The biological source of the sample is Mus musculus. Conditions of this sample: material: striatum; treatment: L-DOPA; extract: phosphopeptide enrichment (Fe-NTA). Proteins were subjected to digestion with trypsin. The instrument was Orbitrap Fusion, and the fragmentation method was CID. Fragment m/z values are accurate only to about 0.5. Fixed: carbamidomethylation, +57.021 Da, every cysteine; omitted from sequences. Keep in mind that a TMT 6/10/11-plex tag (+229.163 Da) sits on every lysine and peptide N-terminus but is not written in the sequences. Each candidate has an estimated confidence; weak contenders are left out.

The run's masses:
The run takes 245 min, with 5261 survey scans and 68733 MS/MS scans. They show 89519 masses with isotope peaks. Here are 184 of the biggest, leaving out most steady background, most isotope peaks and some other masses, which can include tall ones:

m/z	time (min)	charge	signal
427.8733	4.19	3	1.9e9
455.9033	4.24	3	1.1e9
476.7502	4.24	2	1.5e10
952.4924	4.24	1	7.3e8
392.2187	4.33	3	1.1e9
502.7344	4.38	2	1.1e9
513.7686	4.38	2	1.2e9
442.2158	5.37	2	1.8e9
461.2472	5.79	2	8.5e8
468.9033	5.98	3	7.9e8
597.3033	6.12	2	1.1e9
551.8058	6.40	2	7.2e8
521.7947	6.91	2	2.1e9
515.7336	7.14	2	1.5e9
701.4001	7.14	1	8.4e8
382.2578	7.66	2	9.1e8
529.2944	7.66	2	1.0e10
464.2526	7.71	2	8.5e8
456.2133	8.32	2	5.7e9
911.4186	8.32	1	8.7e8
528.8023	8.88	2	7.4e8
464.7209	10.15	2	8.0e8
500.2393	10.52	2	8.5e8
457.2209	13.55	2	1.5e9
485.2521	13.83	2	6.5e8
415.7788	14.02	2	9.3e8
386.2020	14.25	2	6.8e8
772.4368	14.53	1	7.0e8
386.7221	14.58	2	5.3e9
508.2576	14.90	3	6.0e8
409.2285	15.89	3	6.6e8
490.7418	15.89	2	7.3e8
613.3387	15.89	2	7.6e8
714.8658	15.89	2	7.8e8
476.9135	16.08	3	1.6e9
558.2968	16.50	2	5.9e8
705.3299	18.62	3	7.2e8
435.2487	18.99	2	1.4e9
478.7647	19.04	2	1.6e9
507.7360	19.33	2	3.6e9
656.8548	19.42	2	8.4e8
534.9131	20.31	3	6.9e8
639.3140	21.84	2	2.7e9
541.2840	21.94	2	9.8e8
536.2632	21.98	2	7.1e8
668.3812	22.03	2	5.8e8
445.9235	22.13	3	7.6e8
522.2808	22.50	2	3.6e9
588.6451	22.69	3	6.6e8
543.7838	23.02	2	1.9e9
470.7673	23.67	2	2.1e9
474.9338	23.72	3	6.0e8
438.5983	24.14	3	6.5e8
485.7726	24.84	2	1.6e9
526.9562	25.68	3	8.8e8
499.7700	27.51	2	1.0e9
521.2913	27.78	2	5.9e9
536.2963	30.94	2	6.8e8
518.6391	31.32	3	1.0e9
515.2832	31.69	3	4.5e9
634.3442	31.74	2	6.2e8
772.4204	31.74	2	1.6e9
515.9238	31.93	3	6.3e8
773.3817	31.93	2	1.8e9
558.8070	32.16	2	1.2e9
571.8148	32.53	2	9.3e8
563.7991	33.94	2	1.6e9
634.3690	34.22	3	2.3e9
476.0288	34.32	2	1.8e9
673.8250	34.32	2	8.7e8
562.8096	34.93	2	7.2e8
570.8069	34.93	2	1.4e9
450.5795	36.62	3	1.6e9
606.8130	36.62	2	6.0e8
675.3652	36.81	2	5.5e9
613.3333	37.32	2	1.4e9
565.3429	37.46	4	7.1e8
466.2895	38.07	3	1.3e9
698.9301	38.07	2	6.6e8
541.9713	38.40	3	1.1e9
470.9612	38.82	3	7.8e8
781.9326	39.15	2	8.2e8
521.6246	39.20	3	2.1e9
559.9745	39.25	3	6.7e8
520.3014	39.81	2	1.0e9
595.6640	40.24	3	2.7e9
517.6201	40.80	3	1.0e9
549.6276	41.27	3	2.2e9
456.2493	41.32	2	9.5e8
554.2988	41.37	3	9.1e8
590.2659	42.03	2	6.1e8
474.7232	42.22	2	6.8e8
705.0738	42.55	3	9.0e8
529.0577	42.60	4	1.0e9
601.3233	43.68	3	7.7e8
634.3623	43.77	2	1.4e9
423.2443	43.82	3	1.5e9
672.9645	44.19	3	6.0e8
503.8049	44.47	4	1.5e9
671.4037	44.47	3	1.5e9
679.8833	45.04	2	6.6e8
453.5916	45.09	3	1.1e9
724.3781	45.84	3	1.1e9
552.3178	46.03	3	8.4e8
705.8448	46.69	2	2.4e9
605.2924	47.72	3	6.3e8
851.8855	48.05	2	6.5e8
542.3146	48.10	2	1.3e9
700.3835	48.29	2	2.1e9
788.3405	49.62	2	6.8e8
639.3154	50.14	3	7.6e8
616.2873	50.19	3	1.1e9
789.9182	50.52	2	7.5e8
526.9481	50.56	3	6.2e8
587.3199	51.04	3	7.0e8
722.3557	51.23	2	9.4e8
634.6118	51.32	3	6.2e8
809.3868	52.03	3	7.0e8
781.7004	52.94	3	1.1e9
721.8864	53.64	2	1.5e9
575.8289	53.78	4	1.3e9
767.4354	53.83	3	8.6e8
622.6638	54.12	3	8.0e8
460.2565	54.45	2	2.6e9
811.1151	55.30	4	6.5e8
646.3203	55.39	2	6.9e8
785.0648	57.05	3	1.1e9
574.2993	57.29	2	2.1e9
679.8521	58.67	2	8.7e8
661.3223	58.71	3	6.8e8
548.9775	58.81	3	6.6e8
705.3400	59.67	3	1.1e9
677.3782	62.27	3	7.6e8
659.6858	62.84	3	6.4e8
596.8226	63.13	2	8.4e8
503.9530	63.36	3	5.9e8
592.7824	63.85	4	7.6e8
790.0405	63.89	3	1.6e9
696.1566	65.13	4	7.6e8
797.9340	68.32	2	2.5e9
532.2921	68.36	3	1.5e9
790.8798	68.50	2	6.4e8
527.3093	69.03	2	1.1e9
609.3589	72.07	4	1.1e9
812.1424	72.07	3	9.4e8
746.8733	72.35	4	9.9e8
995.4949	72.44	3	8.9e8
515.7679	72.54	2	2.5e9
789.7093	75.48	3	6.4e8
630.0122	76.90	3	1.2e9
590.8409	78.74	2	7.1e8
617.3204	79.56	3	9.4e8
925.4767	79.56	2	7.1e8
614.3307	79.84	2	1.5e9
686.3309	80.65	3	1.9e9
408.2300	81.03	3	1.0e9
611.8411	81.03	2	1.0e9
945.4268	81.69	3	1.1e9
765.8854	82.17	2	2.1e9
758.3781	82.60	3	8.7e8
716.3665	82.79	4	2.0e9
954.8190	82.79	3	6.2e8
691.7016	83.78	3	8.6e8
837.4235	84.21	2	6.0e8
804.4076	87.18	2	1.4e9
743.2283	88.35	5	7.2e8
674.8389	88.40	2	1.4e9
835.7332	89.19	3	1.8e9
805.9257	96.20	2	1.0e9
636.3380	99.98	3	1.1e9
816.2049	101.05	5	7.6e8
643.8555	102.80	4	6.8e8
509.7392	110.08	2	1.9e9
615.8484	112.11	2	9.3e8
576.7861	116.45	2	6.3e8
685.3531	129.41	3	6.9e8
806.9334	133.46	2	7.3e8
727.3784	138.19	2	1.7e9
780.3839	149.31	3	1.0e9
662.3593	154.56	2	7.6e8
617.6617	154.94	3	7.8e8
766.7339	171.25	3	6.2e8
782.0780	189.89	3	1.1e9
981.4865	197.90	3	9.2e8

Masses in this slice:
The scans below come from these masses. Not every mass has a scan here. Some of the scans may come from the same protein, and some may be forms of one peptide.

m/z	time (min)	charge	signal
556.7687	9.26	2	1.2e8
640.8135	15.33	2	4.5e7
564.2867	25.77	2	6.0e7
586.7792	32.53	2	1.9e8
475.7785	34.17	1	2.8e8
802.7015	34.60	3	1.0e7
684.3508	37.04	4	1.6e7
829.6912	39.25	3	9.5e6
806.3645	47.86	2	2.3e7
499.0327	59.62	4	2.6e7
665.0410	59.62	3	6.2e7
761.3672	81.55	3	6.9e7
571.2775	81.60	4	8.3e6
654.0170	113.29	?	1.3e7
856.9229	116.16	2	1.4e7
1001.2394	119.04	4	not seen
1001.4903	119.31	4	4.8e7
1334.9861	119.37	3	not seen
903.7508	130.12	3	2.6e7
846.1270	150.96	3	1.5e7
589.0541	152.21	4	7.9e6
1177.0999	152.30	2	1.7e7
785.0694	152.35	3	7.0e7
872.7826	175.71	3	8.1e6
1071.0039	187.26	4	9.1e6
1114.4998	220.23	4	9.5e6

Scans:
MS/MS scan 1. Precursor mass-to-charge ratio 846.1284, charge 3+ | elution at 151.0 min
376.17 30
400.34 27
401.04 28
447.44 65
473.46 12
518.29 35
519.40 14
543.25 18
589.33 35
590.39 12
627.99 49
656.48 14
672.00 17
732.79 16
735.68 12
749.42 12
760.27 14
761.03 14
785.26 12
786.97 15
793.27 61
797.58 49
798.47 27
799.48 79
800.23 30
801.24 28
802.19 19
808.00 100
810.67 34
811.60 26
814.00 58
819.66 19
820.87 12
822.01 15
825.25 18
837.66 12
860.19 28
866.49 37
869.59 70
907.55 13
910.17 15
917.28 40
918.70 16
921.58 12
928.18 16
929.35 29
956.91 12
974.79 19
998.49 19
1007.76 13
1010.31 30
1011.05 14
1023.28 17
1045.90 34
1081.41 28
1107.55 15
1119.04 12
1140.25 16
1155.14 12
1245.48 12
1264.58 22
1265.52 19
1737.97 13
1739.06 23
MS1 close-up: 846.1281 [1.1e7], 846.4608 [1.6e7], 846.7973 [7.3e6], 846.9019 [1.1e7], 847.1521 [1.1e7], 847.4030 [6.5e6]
Peptide: TLVLSSSPTS(ph)PTQEPLAAAK (prob. 0.60); or TLVLSSS(ph)PTSPTQEPLAAAK (prob. 0.15); or TLVLSSSPT(ph)SPTQEPLAAAK (prob. 0.10); or TLVLS(ph)SSPTSPTQEPLAAAK (prob. 0.05)
These differ only in where the modification sits.
Source protein: Rab-3A-interacting protein (Rab3ip, Q68EF0)
Fragments explained for the leading candidate: 376.17: y1, 400.34: y6 2+, 447.44: y2, 518.29: y3, 519.40: y3 isotope, 543.25: b3, 589.33: y4, 590.39: y4 isotope, 627.99: y10 2+, 656.48: b4, 799.48: y6, 810.67: y13 2+, 869.59: b14 2+, 974.79: b16 2+, 1010.31: b17 2+, 1045.90: b18 2+, 1081.41: b19 2+, 1264.58: b10-H2O, 1265.52: b10-H2O isotope

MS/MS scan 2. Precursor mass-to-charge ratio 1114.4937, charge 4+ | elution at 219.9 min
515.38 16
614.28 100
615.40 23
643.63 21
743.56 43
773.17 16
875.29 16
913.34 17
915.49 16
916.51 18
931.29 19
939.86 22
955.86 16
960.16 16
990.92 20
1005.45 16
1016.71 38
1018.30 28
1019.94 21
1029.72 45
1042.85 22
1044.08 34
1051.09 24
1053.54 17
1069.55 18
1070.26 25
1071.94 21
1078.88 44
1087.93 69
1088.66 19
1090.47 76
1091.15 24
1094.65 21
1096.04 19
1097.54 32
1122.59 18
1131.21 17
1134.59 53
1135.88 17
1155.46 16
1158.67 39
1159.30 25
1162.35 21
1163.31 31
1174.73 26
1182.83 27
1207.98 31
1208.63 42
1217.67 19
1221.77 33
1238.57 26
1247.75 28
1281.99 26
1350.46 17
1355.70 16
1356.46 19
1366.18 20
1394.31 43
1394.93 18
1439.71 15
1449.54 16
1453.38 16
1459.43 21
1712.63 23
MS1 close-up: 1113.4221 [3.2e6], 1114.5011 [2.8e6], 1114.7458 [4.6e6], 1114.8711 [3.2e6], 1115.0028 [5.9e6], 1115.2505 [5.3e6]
Peptide: DVAGASWGN(deam)VSGEEEEEEDGPAVLVEQLTDS(ph)AMEPTGPSR (prob. 0.55); or DVAGASWGNVSGEEEEEEDGPAVLVEQLTDS(ph)AMEPTGPSR as its M+1 isotope (prob. 0.05); or other (prob. 0.40)
The extra dalton could be deamidation or an isotope peak.
Source protein: Guanine nucleotide-binding protein-like 1 (Gnl1, P36916), if the peptide is right
Fragments explained for the leading candidate: 515.38: b3, 614.28: y6, 615.40: y6 isotope, 743.56: y7, 916.51: b7, 1005.45: y18 2+, 1088.66: b9, 1090.47: precursor-H3PO4 4+

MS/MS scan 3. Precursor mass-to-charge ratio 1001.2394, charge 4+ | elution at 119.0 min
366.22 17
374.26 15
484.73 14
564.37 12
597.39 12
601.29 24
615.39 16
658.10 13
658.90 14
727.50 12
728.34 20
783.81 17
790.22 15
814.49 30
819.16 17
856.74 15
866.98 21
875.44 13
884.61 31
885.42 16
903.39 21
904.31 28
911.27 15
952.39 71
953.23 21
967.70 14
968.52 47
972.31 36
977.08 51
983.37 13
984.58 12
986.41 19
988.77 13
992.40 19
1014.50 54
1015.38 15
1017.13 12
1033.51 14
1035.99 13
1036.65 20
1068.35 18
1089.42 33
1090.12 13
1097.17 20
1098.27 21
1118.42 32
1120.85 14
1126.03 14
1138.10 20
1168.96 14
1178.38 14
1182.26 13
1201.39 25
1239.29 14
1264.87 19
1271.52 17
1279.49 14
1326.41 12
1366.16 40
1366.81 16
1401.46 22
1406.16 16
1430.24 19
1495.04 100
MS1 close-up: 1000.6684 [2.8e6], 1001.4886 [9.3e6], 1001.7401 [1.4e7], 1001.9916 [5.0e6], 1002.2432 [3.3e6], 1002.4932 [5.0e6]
Peptide: GSPGSIQGTPCPGTQLGPQPAASPSQLPADQS(ph)PHTLR (prob. 0.75); or GSPGSIQGTPCPGTQLGPQPAASPSQLPADQSPHT(ph)LR (prob. 0.10)
These differ only in where the modification sits.
Source protein: Rho GTPase-activating protein 44 (Arhgap44, Q5SSM3)
Fragments explained for the leading candidate: 374.26: b2, 601.29: y10 2+, 615.39: b5, 728.34: b6, 790.22: y6, 884.61: b16 2+, 911.27: y26 3+, 952.39: b18-H2O 2+, 1014.50: b9, 1015.38: b9 isotope, 1033.51: y8, 1089.42: y20 2+, 1118.42: y21 2+, 1201.39: y10, 1271.52: b11, 1366.16: y26 2+, 1401.46: b27 2+, 1495.04: y28 2+

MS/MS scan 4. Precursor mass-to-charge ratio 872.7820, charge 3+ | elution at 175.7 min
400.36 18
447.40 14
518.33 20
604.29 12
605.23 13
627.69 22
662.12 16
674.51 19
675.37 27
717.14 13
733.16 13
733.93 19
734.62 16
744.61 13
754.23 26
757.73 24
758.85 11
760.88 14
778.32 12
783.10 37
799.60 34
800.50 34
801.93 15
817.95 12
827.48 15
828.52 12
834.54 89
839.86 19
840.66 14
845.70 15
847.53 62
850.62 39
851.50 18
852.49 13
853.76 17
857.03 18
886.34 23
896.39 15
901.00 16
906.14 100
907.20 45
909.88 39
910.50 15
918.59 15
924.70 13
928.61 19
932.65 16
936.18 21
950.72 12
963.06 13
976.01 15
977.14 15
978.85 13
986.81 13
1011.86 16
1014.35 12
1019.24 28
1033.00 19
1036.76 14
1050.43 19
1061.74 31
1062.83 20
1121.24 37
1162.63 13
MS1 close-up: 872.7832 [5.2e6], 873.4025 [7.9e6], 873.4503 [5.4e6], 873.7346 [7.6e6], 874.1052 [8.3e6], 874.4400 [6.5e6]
Peptide: TLVLSSS(ph)PTS(ph)PTQEPLAAAK (prob. 0.40); or TLVLS(ph)SSPTS(ph)PTQEPLAAAK (prob. 0.10); or TLVLSS(ph)SPTS(ph)PTQEPLAAAK (prob. 0.05); or TLVLS(ph)SS(ph)PTSPTQEPLAAAK (prob. 0.05); or other (prob. 0.40)
These differ only in where the modification sits.
Source protein: Rab-3A-interacting protein (Rab3ip, Q68EF0), if the peptide is right
Fragments explained for the leading candidate: 447.40: y2, 518.33: y3, 799.60: y6, 909.88: b14 2+, 928.61: y7, 1036.76: b18-H3PO4 2+, 1121.24: b19 2+

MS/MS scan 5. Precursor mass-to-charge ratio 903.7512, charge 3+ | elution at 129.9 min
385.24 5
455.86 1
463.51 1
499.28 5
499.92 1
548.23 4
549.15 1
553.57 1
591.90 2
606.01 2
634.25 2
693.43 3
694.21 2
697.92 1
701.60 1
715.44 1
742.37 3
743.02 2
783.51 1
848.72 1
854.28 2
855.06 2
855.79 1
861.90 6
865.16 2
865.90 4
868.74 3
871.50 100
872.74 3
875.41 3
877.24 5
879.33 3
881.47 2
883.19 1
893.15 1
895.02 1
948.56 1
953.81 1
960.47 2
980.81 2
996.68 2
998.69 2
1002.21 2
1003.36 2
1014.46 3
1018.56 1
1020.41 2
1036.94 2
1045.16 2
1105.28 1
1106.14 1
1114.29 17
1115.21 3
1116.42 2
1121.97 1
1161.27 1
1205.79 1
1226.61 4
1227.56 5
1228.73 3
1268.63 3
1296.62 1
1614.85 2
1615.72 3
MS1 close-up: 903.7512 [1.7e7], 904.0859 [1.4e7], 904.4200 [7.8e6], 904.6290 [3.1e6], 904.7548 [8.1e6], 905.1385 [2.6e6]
Peptide: ATFSSMSGLDSVSDSGEGRGS(ph)PLR (prob. 0.85); or other (prob. 0.15)
Source protein: LIM domain only 7 (Lmo7, A0AAQ4VMW3)
Peaks accounted for: 385.24: y3, 499.28: y10-H3PO4 2+, 548.23: y10 2+, 693.43: y14-H3PO4 2+, 742.37: y14 2+, 871.50: precursor-H3PO4 3+, 879.33: y18-H3PO4 2+, 1114.29: b21-H3PO4 2+, 1226.61: b10

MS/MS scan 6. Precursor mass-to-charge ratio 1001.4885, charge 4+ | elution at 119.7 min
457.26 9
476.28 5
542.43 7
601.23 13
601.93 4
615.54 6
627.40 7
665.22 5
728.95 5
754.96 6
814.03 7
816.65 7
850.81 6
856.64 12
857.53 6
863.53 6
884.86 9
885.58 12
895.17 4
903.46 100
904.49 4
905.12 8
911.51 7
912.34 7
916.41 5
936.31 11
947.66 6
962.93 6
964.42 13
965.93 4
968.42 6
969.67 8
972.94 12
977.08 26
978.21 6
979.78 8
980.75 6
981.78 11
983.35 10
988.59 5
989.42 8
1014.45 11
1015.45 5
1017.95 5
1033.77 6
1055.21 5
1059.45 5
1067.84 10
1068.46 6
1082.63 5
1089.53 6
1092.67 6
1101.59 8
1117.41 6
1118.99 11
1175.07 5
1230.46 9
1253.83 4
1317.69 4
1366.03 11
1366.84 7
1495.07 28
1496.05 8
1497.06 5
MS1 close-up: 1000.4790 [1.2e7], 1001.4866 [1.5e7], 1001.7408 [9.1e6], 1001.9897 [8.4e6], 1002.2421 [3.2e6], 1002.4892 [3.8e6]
Peptide: GSPGSIQGTPCPGTQLGPQPAASPSQLPADQS(ph)PHTLR as its M+1 isotope (prob. 0.70); or GSPGSIQGTPCPGTQLGPQPAASPSQLPADQSPHT(ph)LR as its M+1 isotope (prob. 0.10); or other (prob. 0.20)
These differ only in where the modification sits.
Source protein: Rho GTPase-activating protein 44 (Arhgap44, Q5SSM3), if the peptide is right
Fragments explained for the leading candidate: 457.26: b8 2+, 601.23: y10 2+, 856.64: b7, 885.58: a8, 964.42: y28-H3PO4 3+ or y27 3+, 1014.45: b9, 1089.53: y20 2+, 1366.03: y26 2+, 1495.07: y28 2+

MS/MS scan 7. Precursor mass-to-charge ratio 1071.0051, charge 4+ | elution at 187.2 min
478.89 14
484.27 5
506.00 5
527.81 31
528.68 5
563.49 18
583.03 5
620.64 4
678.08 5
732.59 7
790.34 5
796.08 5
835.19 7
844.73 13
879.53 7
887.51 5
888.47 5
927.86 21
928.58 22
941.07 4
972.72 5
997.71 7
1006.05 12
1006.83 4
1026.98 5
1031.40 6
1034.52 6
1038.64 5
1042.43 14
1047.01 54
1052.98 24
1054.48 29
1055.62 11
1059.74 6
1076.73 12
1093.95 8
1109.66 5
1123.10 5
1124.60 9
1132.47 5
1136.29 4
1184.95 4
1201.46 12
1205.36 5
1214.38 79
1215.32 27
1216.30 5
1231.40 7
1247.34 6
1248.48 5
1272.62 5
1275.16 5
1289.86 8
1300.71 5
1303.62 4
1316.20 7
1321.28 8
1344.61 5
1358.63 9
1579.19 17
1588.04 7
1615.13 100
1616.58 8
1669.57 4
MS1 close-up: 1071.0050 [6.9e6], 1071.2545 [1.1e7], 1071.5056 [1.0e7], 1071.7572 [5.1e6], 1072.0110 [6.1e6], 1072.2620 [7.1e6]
Peptide: ELNSEVASETESTVDSEFSRPQFEDLAPS(ph)PTSEK (prob. 0.75); or ELNSEVASETESTVDSEFSRPQFEDLAPSPTS(ph)EK (prob. 0.10); or other (prob. 0.15)
These differ only in where the modification sits.
Source protein: Dystrobrevin alpha (Dtna, Q9D2N4)
Fragments explained for the leading candidate: 478.89: y7-H3PO4 2+, 527.81: y7 2+, 563.49: y8 2+, 790.34: y5, 927.86: y14 2+, 1006.05: y15 2+, 1042.43: b8-NH3 or y26-H3PO4 3+, 1047.01: precursor-H3PO4 4+, 1054.48: y7, 1055.62: y7 isotope, 1059.74: b8, 1123.10: y17 2+, 1136.29: b19 2+, 1214.38: b20 2+, 1231.40: y19 2+, 1272.62: b10-NH3, 1579.19: b26 2+

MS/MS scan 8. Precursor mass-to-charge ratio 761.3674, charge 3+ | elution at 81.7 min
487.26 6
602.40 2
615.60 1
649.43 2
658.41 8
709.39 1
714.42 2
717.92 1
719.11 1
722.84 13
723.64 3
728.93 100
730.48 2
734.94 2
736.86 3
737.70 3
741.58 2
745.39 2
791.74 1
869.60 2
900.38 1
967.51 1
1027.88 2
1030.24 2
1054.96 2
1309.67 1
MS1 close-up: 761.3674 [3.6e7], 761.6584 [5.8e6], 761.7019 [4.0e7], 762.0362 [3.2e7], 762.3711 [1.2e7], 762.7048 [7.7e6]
Peptide: RGES(ph)LDNLDSQRPGSWR (prob. 0.90)
Source protein: LIM domain only 7 (Lmo7, A0AAQ4VMW3)
Peaks accounted for: 658.41: y11 2+, 728.93: precursor-H3PO4 3+, 741.58: y6-NH3, 1309.67: b9

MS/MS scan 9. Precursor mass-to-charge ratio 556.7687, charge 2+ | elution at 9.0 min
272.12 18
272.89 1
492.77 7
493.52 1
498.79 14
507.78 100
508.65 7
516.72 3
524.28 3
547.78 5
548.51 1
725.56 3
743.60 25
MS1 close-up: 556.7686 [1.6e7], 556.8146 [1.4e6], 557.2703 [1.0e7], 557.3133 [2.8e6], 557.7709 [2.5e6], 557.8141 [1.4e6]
Peptide: TQGASS(ph)PR (prob. 0.75); or TQGAS(ph)SPR (prob. 0.10); or other (prob. 0.15)
These differ only in where the modification sits.
Source protein: Dystrobrevin alpha (Dtna, Q9D2N4)
Fragments explained for the leading candidate: 272.12: y2, 507.78: precursor-H3PO4 2+, 547.78: precursor-H2O 2+, 743.60: b6-H3PO4

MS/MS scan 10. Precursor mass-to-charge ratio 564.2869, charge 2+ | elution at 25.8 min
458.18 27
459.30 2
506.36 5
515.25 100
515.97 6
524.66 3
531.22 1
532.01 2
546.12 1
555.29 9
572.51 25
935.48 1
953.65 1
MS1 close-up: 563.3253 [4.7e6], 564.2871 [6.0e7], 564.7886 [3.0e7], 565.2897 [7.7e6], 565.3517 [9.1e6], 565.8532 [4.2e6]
Peptide: TTAS(ph)PSVR (prob. 0.45); or other (prob. 0.55)
Source protein: Rab GTPase-activating protein 1 (Rabgap1, A2AWA9), if the peptide is right
Peaks accounted for: 458.18: y4, 459.30: y4 isotope, 515.25: precursor-H3PO4 2+, 555.29: precursor-H2O 2+, 572.51: b4-H3PO4, 935.48: b7-H2O

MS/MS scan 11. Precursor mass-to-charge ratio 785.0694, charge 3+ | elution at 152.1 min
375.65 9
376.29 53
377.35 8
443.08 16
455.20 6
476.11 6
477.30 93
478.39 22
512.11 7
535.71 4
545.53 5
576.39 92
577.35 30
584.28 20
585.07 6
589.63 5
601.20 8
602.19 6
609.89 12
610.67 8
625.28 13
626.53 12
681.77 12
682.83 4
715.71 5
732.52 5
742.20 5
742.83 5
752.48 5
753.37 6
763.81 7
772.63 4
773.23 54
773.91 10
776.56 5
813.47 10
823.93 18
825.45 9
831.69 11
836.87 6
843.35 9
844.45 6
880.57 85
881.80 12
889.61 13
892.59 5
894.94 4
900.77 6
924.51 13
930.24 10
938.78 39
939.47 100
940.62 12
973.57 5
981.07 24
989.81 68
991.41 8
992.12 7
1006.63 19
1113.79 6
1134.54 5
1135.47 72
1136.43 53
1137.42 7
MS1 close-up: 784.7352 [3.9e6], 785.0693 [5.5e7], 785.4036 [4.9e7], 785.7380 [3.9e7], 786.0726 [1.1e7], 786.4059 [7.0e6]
Peptide: ADS(ph)VPNLEPSEESLVTK (prob. 0.98)
Source protein: Endoplasmic reticulum junction formation protein lunapark (Lnpk, Q7TQ95)
Peaks accounted for: 376.29: y1, 377.35: y1 isotope, 477.30: y2, 478.39: y2 isotope, 576.39: y3, 577.35: y3 isotope, 584.28: b4-H3PO4, 609.89: y9 2+, 776.56: y5, 823.93: b13-H2O 2+, 880.57: b14-H2O 2+, 889.61: b14 2+, 938.78: b15 2+, 989.81: b16 2+, 1006.63: b7, 1134.54: b9-H3PO4, 1135.47: b8, 1136.43: b8 isotope

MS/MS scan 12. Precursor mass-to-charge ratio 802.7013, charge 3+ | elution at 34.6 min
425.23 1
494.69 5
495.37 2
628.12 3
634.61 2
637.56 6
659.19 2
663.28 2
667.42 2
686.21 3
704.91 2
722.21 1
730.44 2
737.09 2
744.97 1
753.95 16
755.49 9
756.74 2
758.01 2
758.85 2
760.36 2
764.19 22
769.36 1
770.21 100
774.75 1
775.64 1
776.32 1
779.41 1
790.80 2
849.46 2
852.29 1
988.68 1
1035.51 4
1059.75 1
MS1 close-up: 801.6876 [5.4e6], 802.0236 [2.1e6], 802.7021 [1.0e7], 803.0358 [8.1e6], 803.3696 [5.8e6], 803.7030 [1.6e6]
Peptide: REEQTDTS(ph)DGESVTHHIR (prob. 0.70); or REEQTDT(ph)SDGESVTHHIR (prob. 0.15)
These differ only in where the modification sits.
Source protein: Guanine nucleotide-binding protein-like 1 (Gnl1, P36916)
Fragments explained for the leading candidate: 494.69: b6 2+, 637.56: b9-H3PO4 2+, 686.21: b9 2+, 755.49: b4-NH3, 770.21: precursor-H3PO4 3+, 1035.51: y9

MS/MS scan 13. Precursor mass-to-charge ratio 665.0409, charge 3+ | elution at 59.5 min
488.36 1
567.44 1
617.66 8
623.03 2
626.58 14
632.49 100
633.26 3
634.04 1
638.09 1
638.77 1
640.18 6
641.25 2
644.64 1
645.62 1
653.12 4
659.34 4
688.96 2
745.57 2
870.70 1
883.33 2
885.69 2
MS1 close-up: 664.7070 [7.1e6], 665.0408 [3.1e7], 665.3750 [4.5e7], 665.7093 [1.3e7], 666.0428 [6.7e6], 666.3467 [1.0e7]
Peptide: RKS(ph)YTSDLQK (prob. 0.55); or RKSYTS(ph)DLQK (prob. 0.20); or RKSYT(ph)SDLQK (prob. 0.10); or RKSY(ph)TSDLQK (prob. 0.05)
These differ only in where the modification sits.
Source protein: LIM domain only 7 (Lmo7, A0AAQ4VMW3)
Fragments explained for the leading candidate: 632.49: precursor-H3PO4 3+, 640.18: b7-H3PO4 2+, 659.34: precursor-H2O 3+, 688.96: b7 2+

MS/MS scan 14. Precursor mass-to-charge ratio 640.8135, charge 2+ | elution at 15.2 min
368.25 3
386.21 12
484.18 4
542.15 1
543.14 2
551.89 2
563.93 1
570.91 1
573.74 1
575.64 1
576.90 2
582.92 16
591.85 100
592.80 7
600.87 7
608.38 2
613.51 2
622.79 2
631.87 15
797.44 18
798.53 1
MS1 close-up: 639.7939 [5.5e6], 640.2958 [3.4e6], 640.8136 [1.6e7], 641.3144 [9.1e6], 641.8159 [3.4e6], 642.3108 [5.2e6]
Peptide: no confident match

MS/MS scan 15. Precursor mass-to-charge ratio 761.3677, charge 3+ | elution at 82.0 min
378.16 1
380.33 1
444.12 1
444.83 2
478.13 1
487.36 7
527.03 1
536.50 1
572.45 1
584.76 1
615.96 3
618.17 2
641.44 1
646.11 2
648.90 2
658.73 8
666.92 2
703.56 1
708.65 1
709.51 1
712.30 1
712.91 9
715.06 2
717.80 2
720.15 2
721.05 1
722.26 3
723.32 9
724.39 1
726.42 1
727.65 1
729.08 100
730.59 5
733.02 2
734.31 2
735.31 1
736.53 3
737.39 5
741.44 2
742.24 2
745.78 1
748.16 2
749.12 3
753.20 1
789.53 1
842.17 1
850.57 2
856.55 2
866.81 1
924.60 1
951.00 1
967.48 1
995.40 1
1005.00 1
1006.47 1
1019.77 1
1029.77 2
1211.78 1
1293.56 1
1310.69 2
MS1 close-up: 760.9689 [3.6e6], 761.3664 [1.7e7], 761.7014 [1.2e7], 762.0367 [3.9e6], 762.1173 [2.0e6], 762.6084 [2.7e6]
Peptide: RGES(ph)LDNLDSQRPGSWR (prob. 0.75); or RGESLDNLDSQRPGS(ph)WR (prob. 0.10); or RGESLDNLDS(ph)QRPGSWR (prob. 0.05)
These differ only in where the modification sits.
Source protein: LIM domain only 7 (Lmo7, A0AAQ4VMW3)
Fragments explained for the leading candidate: 658.73: y11 2+, 722.26: b4-NH3, 729.08: precursor-H3PO4 3+, 741.44: y6-NH3

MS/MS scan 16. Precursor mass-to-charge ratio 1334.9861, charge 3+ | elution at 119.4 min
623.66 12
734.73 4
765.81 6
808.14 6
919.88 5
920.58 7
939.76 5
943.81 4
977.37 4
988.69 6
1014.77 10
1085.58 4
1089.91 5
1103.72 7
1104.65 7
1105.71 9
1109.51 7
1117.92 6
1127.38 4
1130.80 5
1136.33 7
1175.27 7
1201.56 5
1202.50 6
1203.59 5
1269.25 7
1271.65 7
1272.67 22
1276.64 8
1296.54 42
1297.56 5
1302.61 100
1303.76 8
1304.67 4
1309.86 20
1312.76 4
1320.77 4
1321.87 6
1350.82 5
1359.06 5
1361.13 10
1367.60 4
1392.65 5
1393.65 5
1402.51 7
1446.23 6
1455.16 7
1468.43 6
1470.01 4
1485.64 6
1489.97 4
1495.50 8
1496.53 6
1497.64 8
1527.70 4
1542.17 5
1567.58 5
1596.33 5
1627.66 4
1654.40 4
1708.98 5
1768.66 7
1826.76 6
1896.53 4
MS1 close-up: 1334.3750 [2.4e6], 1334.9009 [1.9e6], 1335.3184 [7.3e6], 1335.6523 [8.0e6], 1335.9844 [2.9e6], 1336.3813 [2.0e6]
Peptide: GSPGSIQGTPCPGTQLGPQPAASPSQLPADQS(ph)PHTLR as its M+1 isotope (prob. 0.70); or GSPGSIQGTPCPGTQLGPQPAAS(ph)PSQLPADQSPHTLR as its M+1 isotope (prob. 0.05); or other (prob. 0.25)
These differ only in where the modification sits.
Source protein: Rho GTPase-activating protein 44 (Arhgap44, Q5SSM3), if the peptide is right
Fragments explained for the leading candidate: 623.66: y5, 977.37: y18 2+, 1014.77: b9, 1089.91: y20 2+, 1103.72: y10-H3PO4, 1104.65: y9, 1201.56: y10, 1350.82: b12-H2O

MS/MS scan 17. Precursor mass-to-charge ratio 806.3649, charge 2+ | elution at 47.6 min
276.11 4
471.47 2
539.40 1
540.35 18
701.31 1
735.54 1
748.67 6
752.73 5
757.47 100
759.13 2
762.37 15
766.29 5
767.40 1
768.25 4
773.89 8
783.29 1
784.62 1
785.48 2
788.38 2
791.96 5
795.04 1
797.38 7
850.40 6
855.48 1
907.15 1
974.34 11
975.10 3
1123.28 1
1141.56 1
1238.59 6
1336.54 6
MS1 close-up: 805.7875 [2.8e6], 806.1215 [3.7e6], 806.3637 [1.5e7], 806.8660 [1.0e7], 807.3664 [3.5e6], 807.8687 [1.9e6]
Peptide: no peptide assigned

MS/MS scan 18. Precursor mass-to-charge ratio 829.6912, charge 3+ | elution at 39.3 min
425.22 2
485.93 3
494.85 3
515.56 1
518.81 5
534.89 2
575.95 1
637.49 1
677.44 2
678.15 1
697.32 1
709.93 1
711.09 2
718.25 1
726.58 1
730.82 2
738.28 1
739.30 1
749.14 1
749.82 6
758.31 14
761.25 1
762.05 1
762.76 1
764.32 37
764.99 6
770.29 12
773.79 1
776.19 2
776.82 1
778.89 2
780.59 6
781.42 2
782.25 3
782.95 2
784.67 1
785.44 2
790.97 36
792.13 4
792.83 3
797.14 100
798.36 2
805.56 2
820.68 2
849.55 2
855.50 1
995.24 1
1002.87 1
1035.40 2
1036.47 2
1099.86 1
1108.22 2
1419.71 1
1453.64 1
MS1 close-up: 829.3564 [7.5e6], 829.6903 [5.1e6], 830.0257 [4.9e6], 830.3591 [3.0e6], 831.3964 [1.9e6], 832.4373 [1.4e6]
Peptide: REEQT(ph)DTS(ph)DGESVTHHIR as its M+1 isotope (prob. 0.35); or REEQTDT(ph)S(ph)DGESVTHHIR as its M+1 isotope (prob. 0.25); or REEQT(ph)DT(ph)SDGESVTHHIR as its M+1 isotope (prob. 0.15); or other (prob. 0.25)
These differ only in where the modification sits.
Source protein: Guanine nucleotide-binding protein-like 1 (Gnl1, P36916), if the peptide is right
Fragments explained for the leading candidate: 425.22: y3, 485.93: b6-H3PO4 2+, 677.44: b9-H3PO4 2+, 758.31: y13-H2O 2+, 770.29: b11-H3PO4 2+, 797.14: precursor-H3PO4 3+, 1035.40: y9, 1036.47: y9 isotope

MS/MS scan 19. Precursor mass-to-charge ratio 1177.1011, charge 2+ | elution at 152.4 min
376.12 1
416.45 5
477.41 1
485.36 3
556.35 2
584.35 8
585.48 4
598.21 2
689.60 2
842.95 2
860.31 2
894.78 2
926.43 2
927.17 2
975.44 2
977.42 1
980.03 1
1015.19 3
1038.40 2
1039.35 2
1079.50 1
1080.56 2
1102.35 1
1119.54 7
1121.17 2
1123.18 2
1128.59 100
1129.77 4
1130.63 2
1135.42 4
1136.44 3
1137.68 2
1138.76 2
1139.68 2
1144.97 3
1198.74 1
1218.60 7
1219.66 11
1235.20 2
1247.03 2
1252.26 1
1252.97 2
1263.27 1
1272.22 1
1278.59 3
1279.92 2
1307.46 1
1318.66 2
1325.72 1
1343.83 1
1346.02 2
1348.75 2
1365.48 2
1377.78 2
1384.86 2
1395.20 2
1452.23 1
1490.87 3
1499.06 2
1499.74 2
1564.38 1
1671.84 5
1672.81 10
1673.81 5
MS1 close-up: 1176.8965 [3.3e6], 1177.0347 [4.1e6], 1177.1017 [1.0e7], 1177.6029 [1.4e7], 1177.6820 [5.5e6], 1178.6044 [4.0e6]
Peptide: ADS(ph)VPNLEPSEESLVTK (prob. 0.98)
Source protein: Endoplasmic reticulum junction formation protein lunapark (Lnpk, Q7TQ95)
Peaks accounted for: 485.36: b3-H3PO4, 584.35: b4-H3PO4, 1128.59: precursor-H3PO4 2+, 1135.42: b8, 1136.44: b8 isotope, 1218.60: y9, 1671.84: y13

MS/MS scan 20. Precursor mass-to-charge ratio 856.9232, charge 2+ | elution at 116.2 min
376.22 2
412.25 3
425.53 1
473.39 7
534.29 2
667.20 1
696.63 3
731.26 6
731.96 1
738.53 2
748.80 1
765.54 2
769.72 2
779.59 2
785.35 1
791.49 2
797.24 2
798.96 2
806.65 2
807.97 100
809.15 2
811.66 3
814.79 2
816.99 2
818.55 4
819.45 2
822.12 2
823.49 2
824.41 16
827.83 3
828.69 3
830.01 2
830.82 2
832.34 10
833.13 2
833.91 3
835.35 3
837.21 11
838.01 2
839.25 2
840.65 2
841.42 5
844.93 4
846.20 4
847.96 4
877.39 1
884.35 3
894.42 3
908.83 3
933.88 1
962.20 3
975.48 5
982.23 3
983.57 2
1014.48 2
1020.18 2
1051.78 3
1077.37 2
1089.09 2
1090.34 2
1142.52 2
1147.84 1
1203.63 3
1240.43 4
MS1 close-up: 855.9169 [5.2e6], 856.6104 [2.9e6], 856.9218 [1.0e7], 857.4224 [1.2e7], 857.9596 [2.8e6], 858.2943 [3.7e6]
Peptide: LS(ph)LDEDEEPK (prob. 0.99)
Source protein: Adhesion G protein-coupled receptor B2 (Adgrb2, Q8CGM1)
Peaks accounted for: 412.25: b2-H3PO4, 473.39: y2, 731.26: y4, 807.97: precursor-H3PO4 2+, 847.96: precursor-H2O 2+, 884.35: b6-H3PO4, 975.48: y6, 982.23: b6, 1090.34: y7, 1142.52: b8-H3PO4, 1203.63: y8, 1240.43: b8

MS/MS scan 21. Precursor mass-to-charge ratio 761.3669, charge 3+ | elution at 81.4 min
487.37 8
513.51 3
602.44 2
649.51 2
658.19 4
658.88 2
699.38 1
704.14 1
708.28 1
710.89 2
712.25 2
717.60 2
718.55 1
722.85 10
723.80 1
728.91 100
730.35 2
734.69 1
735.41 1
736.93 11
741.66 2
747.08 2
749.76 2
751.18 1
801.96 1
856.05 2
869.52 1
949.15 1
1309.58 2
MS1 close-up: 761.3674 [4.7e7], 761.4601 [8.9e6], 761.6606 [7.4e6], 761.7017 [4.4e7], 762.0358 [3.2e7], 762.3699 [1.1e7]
Peptide: RGES(ph)LDNLDSQRPGSWR (prob. 0.90)
Source protein: LIM domain only 7 (Lmo7, A0AAQ4VMW3)
Peaks accounted for: 649.51: y11-H2O 2+, 658.19: y11 2+, 728.91: precursor-H3PO4 3+, 1309.58: b9

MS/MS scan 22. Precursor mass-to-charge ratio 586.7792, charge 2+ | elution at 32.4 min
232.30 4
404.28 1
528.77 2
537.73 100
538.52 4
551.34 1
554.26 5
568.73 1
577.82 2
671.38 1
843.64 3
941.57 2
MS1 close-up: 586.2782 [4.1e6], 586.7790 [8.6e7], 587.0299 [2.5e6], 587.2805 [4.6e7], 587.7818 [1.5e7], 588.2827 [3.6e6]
Peptide: ISTAS(ph)GDGR (prob. 0.40); or IS(ph)TASGDGR (prob. 0.30); or IST(ph)ASGDGR (prob. 0.20)
These differ only in where the modification sits.
Source protein: Guanine nucleotide-binding protein G(s) subunit alpha isoforms XLas (Gnas, Q6R0H7)
Fragments explained for the leading candidate: 232.30: y2, 537.73: precursor-H3PO4 2+, 554.26: y5-NH3, 671.38: b5-H3PO4, 843.64: b7-H3PO4, 941.57: b7

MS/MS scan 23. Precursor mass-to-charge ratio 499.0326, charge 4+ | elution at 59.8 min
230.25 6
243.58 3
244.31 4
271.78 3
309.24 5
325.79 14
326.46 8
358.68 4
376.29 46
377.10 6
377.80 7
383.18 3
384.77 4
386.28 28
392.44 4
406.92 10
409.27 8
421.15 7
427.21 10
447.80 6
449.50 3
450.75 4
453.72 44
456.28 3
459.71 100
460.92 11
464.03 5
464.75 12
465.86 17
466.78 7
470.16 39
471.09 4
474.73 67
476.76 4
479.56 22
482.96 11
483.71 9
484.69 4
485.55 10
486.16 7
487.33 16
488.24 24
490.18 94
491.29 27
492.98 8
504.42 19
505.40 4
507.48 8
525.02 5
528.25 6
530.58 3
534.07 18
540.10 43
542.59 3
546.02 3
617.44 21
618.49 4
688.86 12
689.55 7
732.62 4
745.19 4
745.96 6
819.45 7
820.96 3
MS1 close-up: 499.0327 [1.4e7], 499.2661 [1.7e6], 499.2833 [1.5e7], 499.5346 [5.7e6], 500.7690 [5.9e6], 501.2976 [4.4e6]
Peptide: RKS(ph)YTSDLQK (prob. 0.80); or RKSY(ph)TSDLQK (prob. 0.15)
These differ only in where the modification sits.
Source protein: LIM domain only 7 (Lmo7, A0AAQ4VMW3)
Fragments explained for the leading candidate: 376.29: y1, 377.10: y1 isotope, 386.28: b1, 406.92: b3-H3PO4 2+, 427.21: b7-H3PO4 3+, 459.71: b7 3+, 474.73: precursor-H3PO4 4+, 487.33: y2-NH3, 488.24: b4-H3PO4 2+, 504.42: y2, 505.40: y2 isotope, 540.10: b9 3+, 617.44: y3, 618.49: y3 isotope, 688.86: b7 2+, 819.45: y5

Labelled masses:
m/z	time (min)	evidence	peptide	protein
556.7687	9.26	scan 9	TQGASS(ph)PR (site uncertain)	Dtna
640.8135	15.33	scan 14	not assigned	-
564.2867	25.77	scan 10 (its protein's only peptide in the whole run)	TTAS(ph)PSVR (only a guess)	Rabgap1, if the peptide is right (rests on one peptide)
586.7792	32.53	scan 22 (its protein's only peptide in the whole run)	ISTAS(ph)GDGR (site uncertain)	Gnas (rests on one peptide)
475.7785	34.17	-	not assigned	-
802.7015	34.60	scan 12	REEQTDTS(ph)DGESVTHHIR (site uncertain)	Gnl1
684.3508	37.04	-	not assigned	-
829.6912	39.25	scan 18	REEQT(ph)DTS(ph)DGESVTHHIR as its M+1 isotope (only a guess)	Gnl1, if the peptide is right
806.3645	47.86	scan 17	not assigned	-
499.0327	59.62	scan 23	RKS(ph)YTSDLQK (site uncertain)	Lmo7
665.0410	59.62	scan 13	RKS(ph)YTSDLQK (site uncertain)	Lmo7
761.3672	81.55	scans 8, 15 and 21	RGES(ph)LDNLDSQRPGSWR	Lmo7
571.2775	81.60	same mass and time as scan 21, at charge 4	RGES(ph)LDNLDSQRPGSWR	Lmo7
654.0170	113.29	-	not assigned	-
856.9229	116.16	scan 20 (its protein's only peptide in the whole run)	LS(ph)LDEDEEPK	Adgrb2 (rests on one peptide)
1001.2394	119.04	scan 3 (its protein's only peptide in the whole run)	GSPGSIQGTPCPGTQLGPQPAASPSQLPADQS(ph)PHTLR (site uncertain)	Arhgap44 (rests on one peptide)
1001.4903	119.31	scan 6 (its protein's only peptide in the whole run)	GSPGSIQGTPCPGTQLGPQPAASPSQLPADQS(ph)PHTLR as its M+1 isotope (uncertain)	Arhgap44, if the peptide is right (rests on one peptide)
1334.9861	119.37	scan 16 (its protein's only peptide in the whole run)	GSPGSIQGTPCPGTQLGPQPAASPSQLPADQS(ph)PHTLR as its M+1 isotope (uncertain)	Arhgap44, if the peptide is right (rests on one peptide)
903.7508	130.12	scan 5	ATFSSMSGLDSVSDSGEGRGS(ph)PLR	Lmo7
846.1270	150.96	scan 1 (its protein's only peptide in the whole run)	TLVLSSSPTS(ph)PTQEPLAAAK (site uncertain)	Rab3ip (rests on one peptide)
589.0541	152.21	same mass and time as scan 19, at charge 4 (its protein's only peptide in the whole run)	ADS(ph)VPNLEPSEESLVTK	Lnpk (rests on one peptide)
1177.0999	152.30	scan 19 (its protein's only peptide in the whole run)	ADS(ph)VPNLEPSEESLVTK	Lnpk (rests on one peptide)
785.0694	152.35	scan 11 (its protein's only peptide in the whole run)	ADS(ph)VPNLEPSEESLVTK	Lnpk (rests on one peptide)
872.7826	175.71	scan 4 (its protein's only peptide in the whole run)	TLVLSSS(ph)PTS(ph)PTQEPLAAAK (only a guess)	Rab3ip, if the peptide is right (rests on one peptide)
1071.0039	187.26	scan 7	ELNSEVASETESTVDSEFSRPQFEDLAPS(ph)PTSEK (site uncertain)	Dtna
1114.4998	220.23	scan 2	DVAGASWGN(deam)VSGEEEEEEDGPAVLVEQLTDS(ph)AMEPTGPSR (uncertain)	Gnl1, if the peptide is right

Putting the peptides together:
- Scans 5, 8, 13, 15, 21 and 23: 3 peptides of LIM domain only 7 (Lmo7, A0AAQ4VMW3). These scans cover residues 697-706, 1000-1023 and 1544-1560 of its 1713 residues.
- Scans 7 and 9: 2 peptides of Dystrobrevin alpha (Dtna, Q9D2N4). These scans cover residues 559-566 and 638-671 of its 746 residues.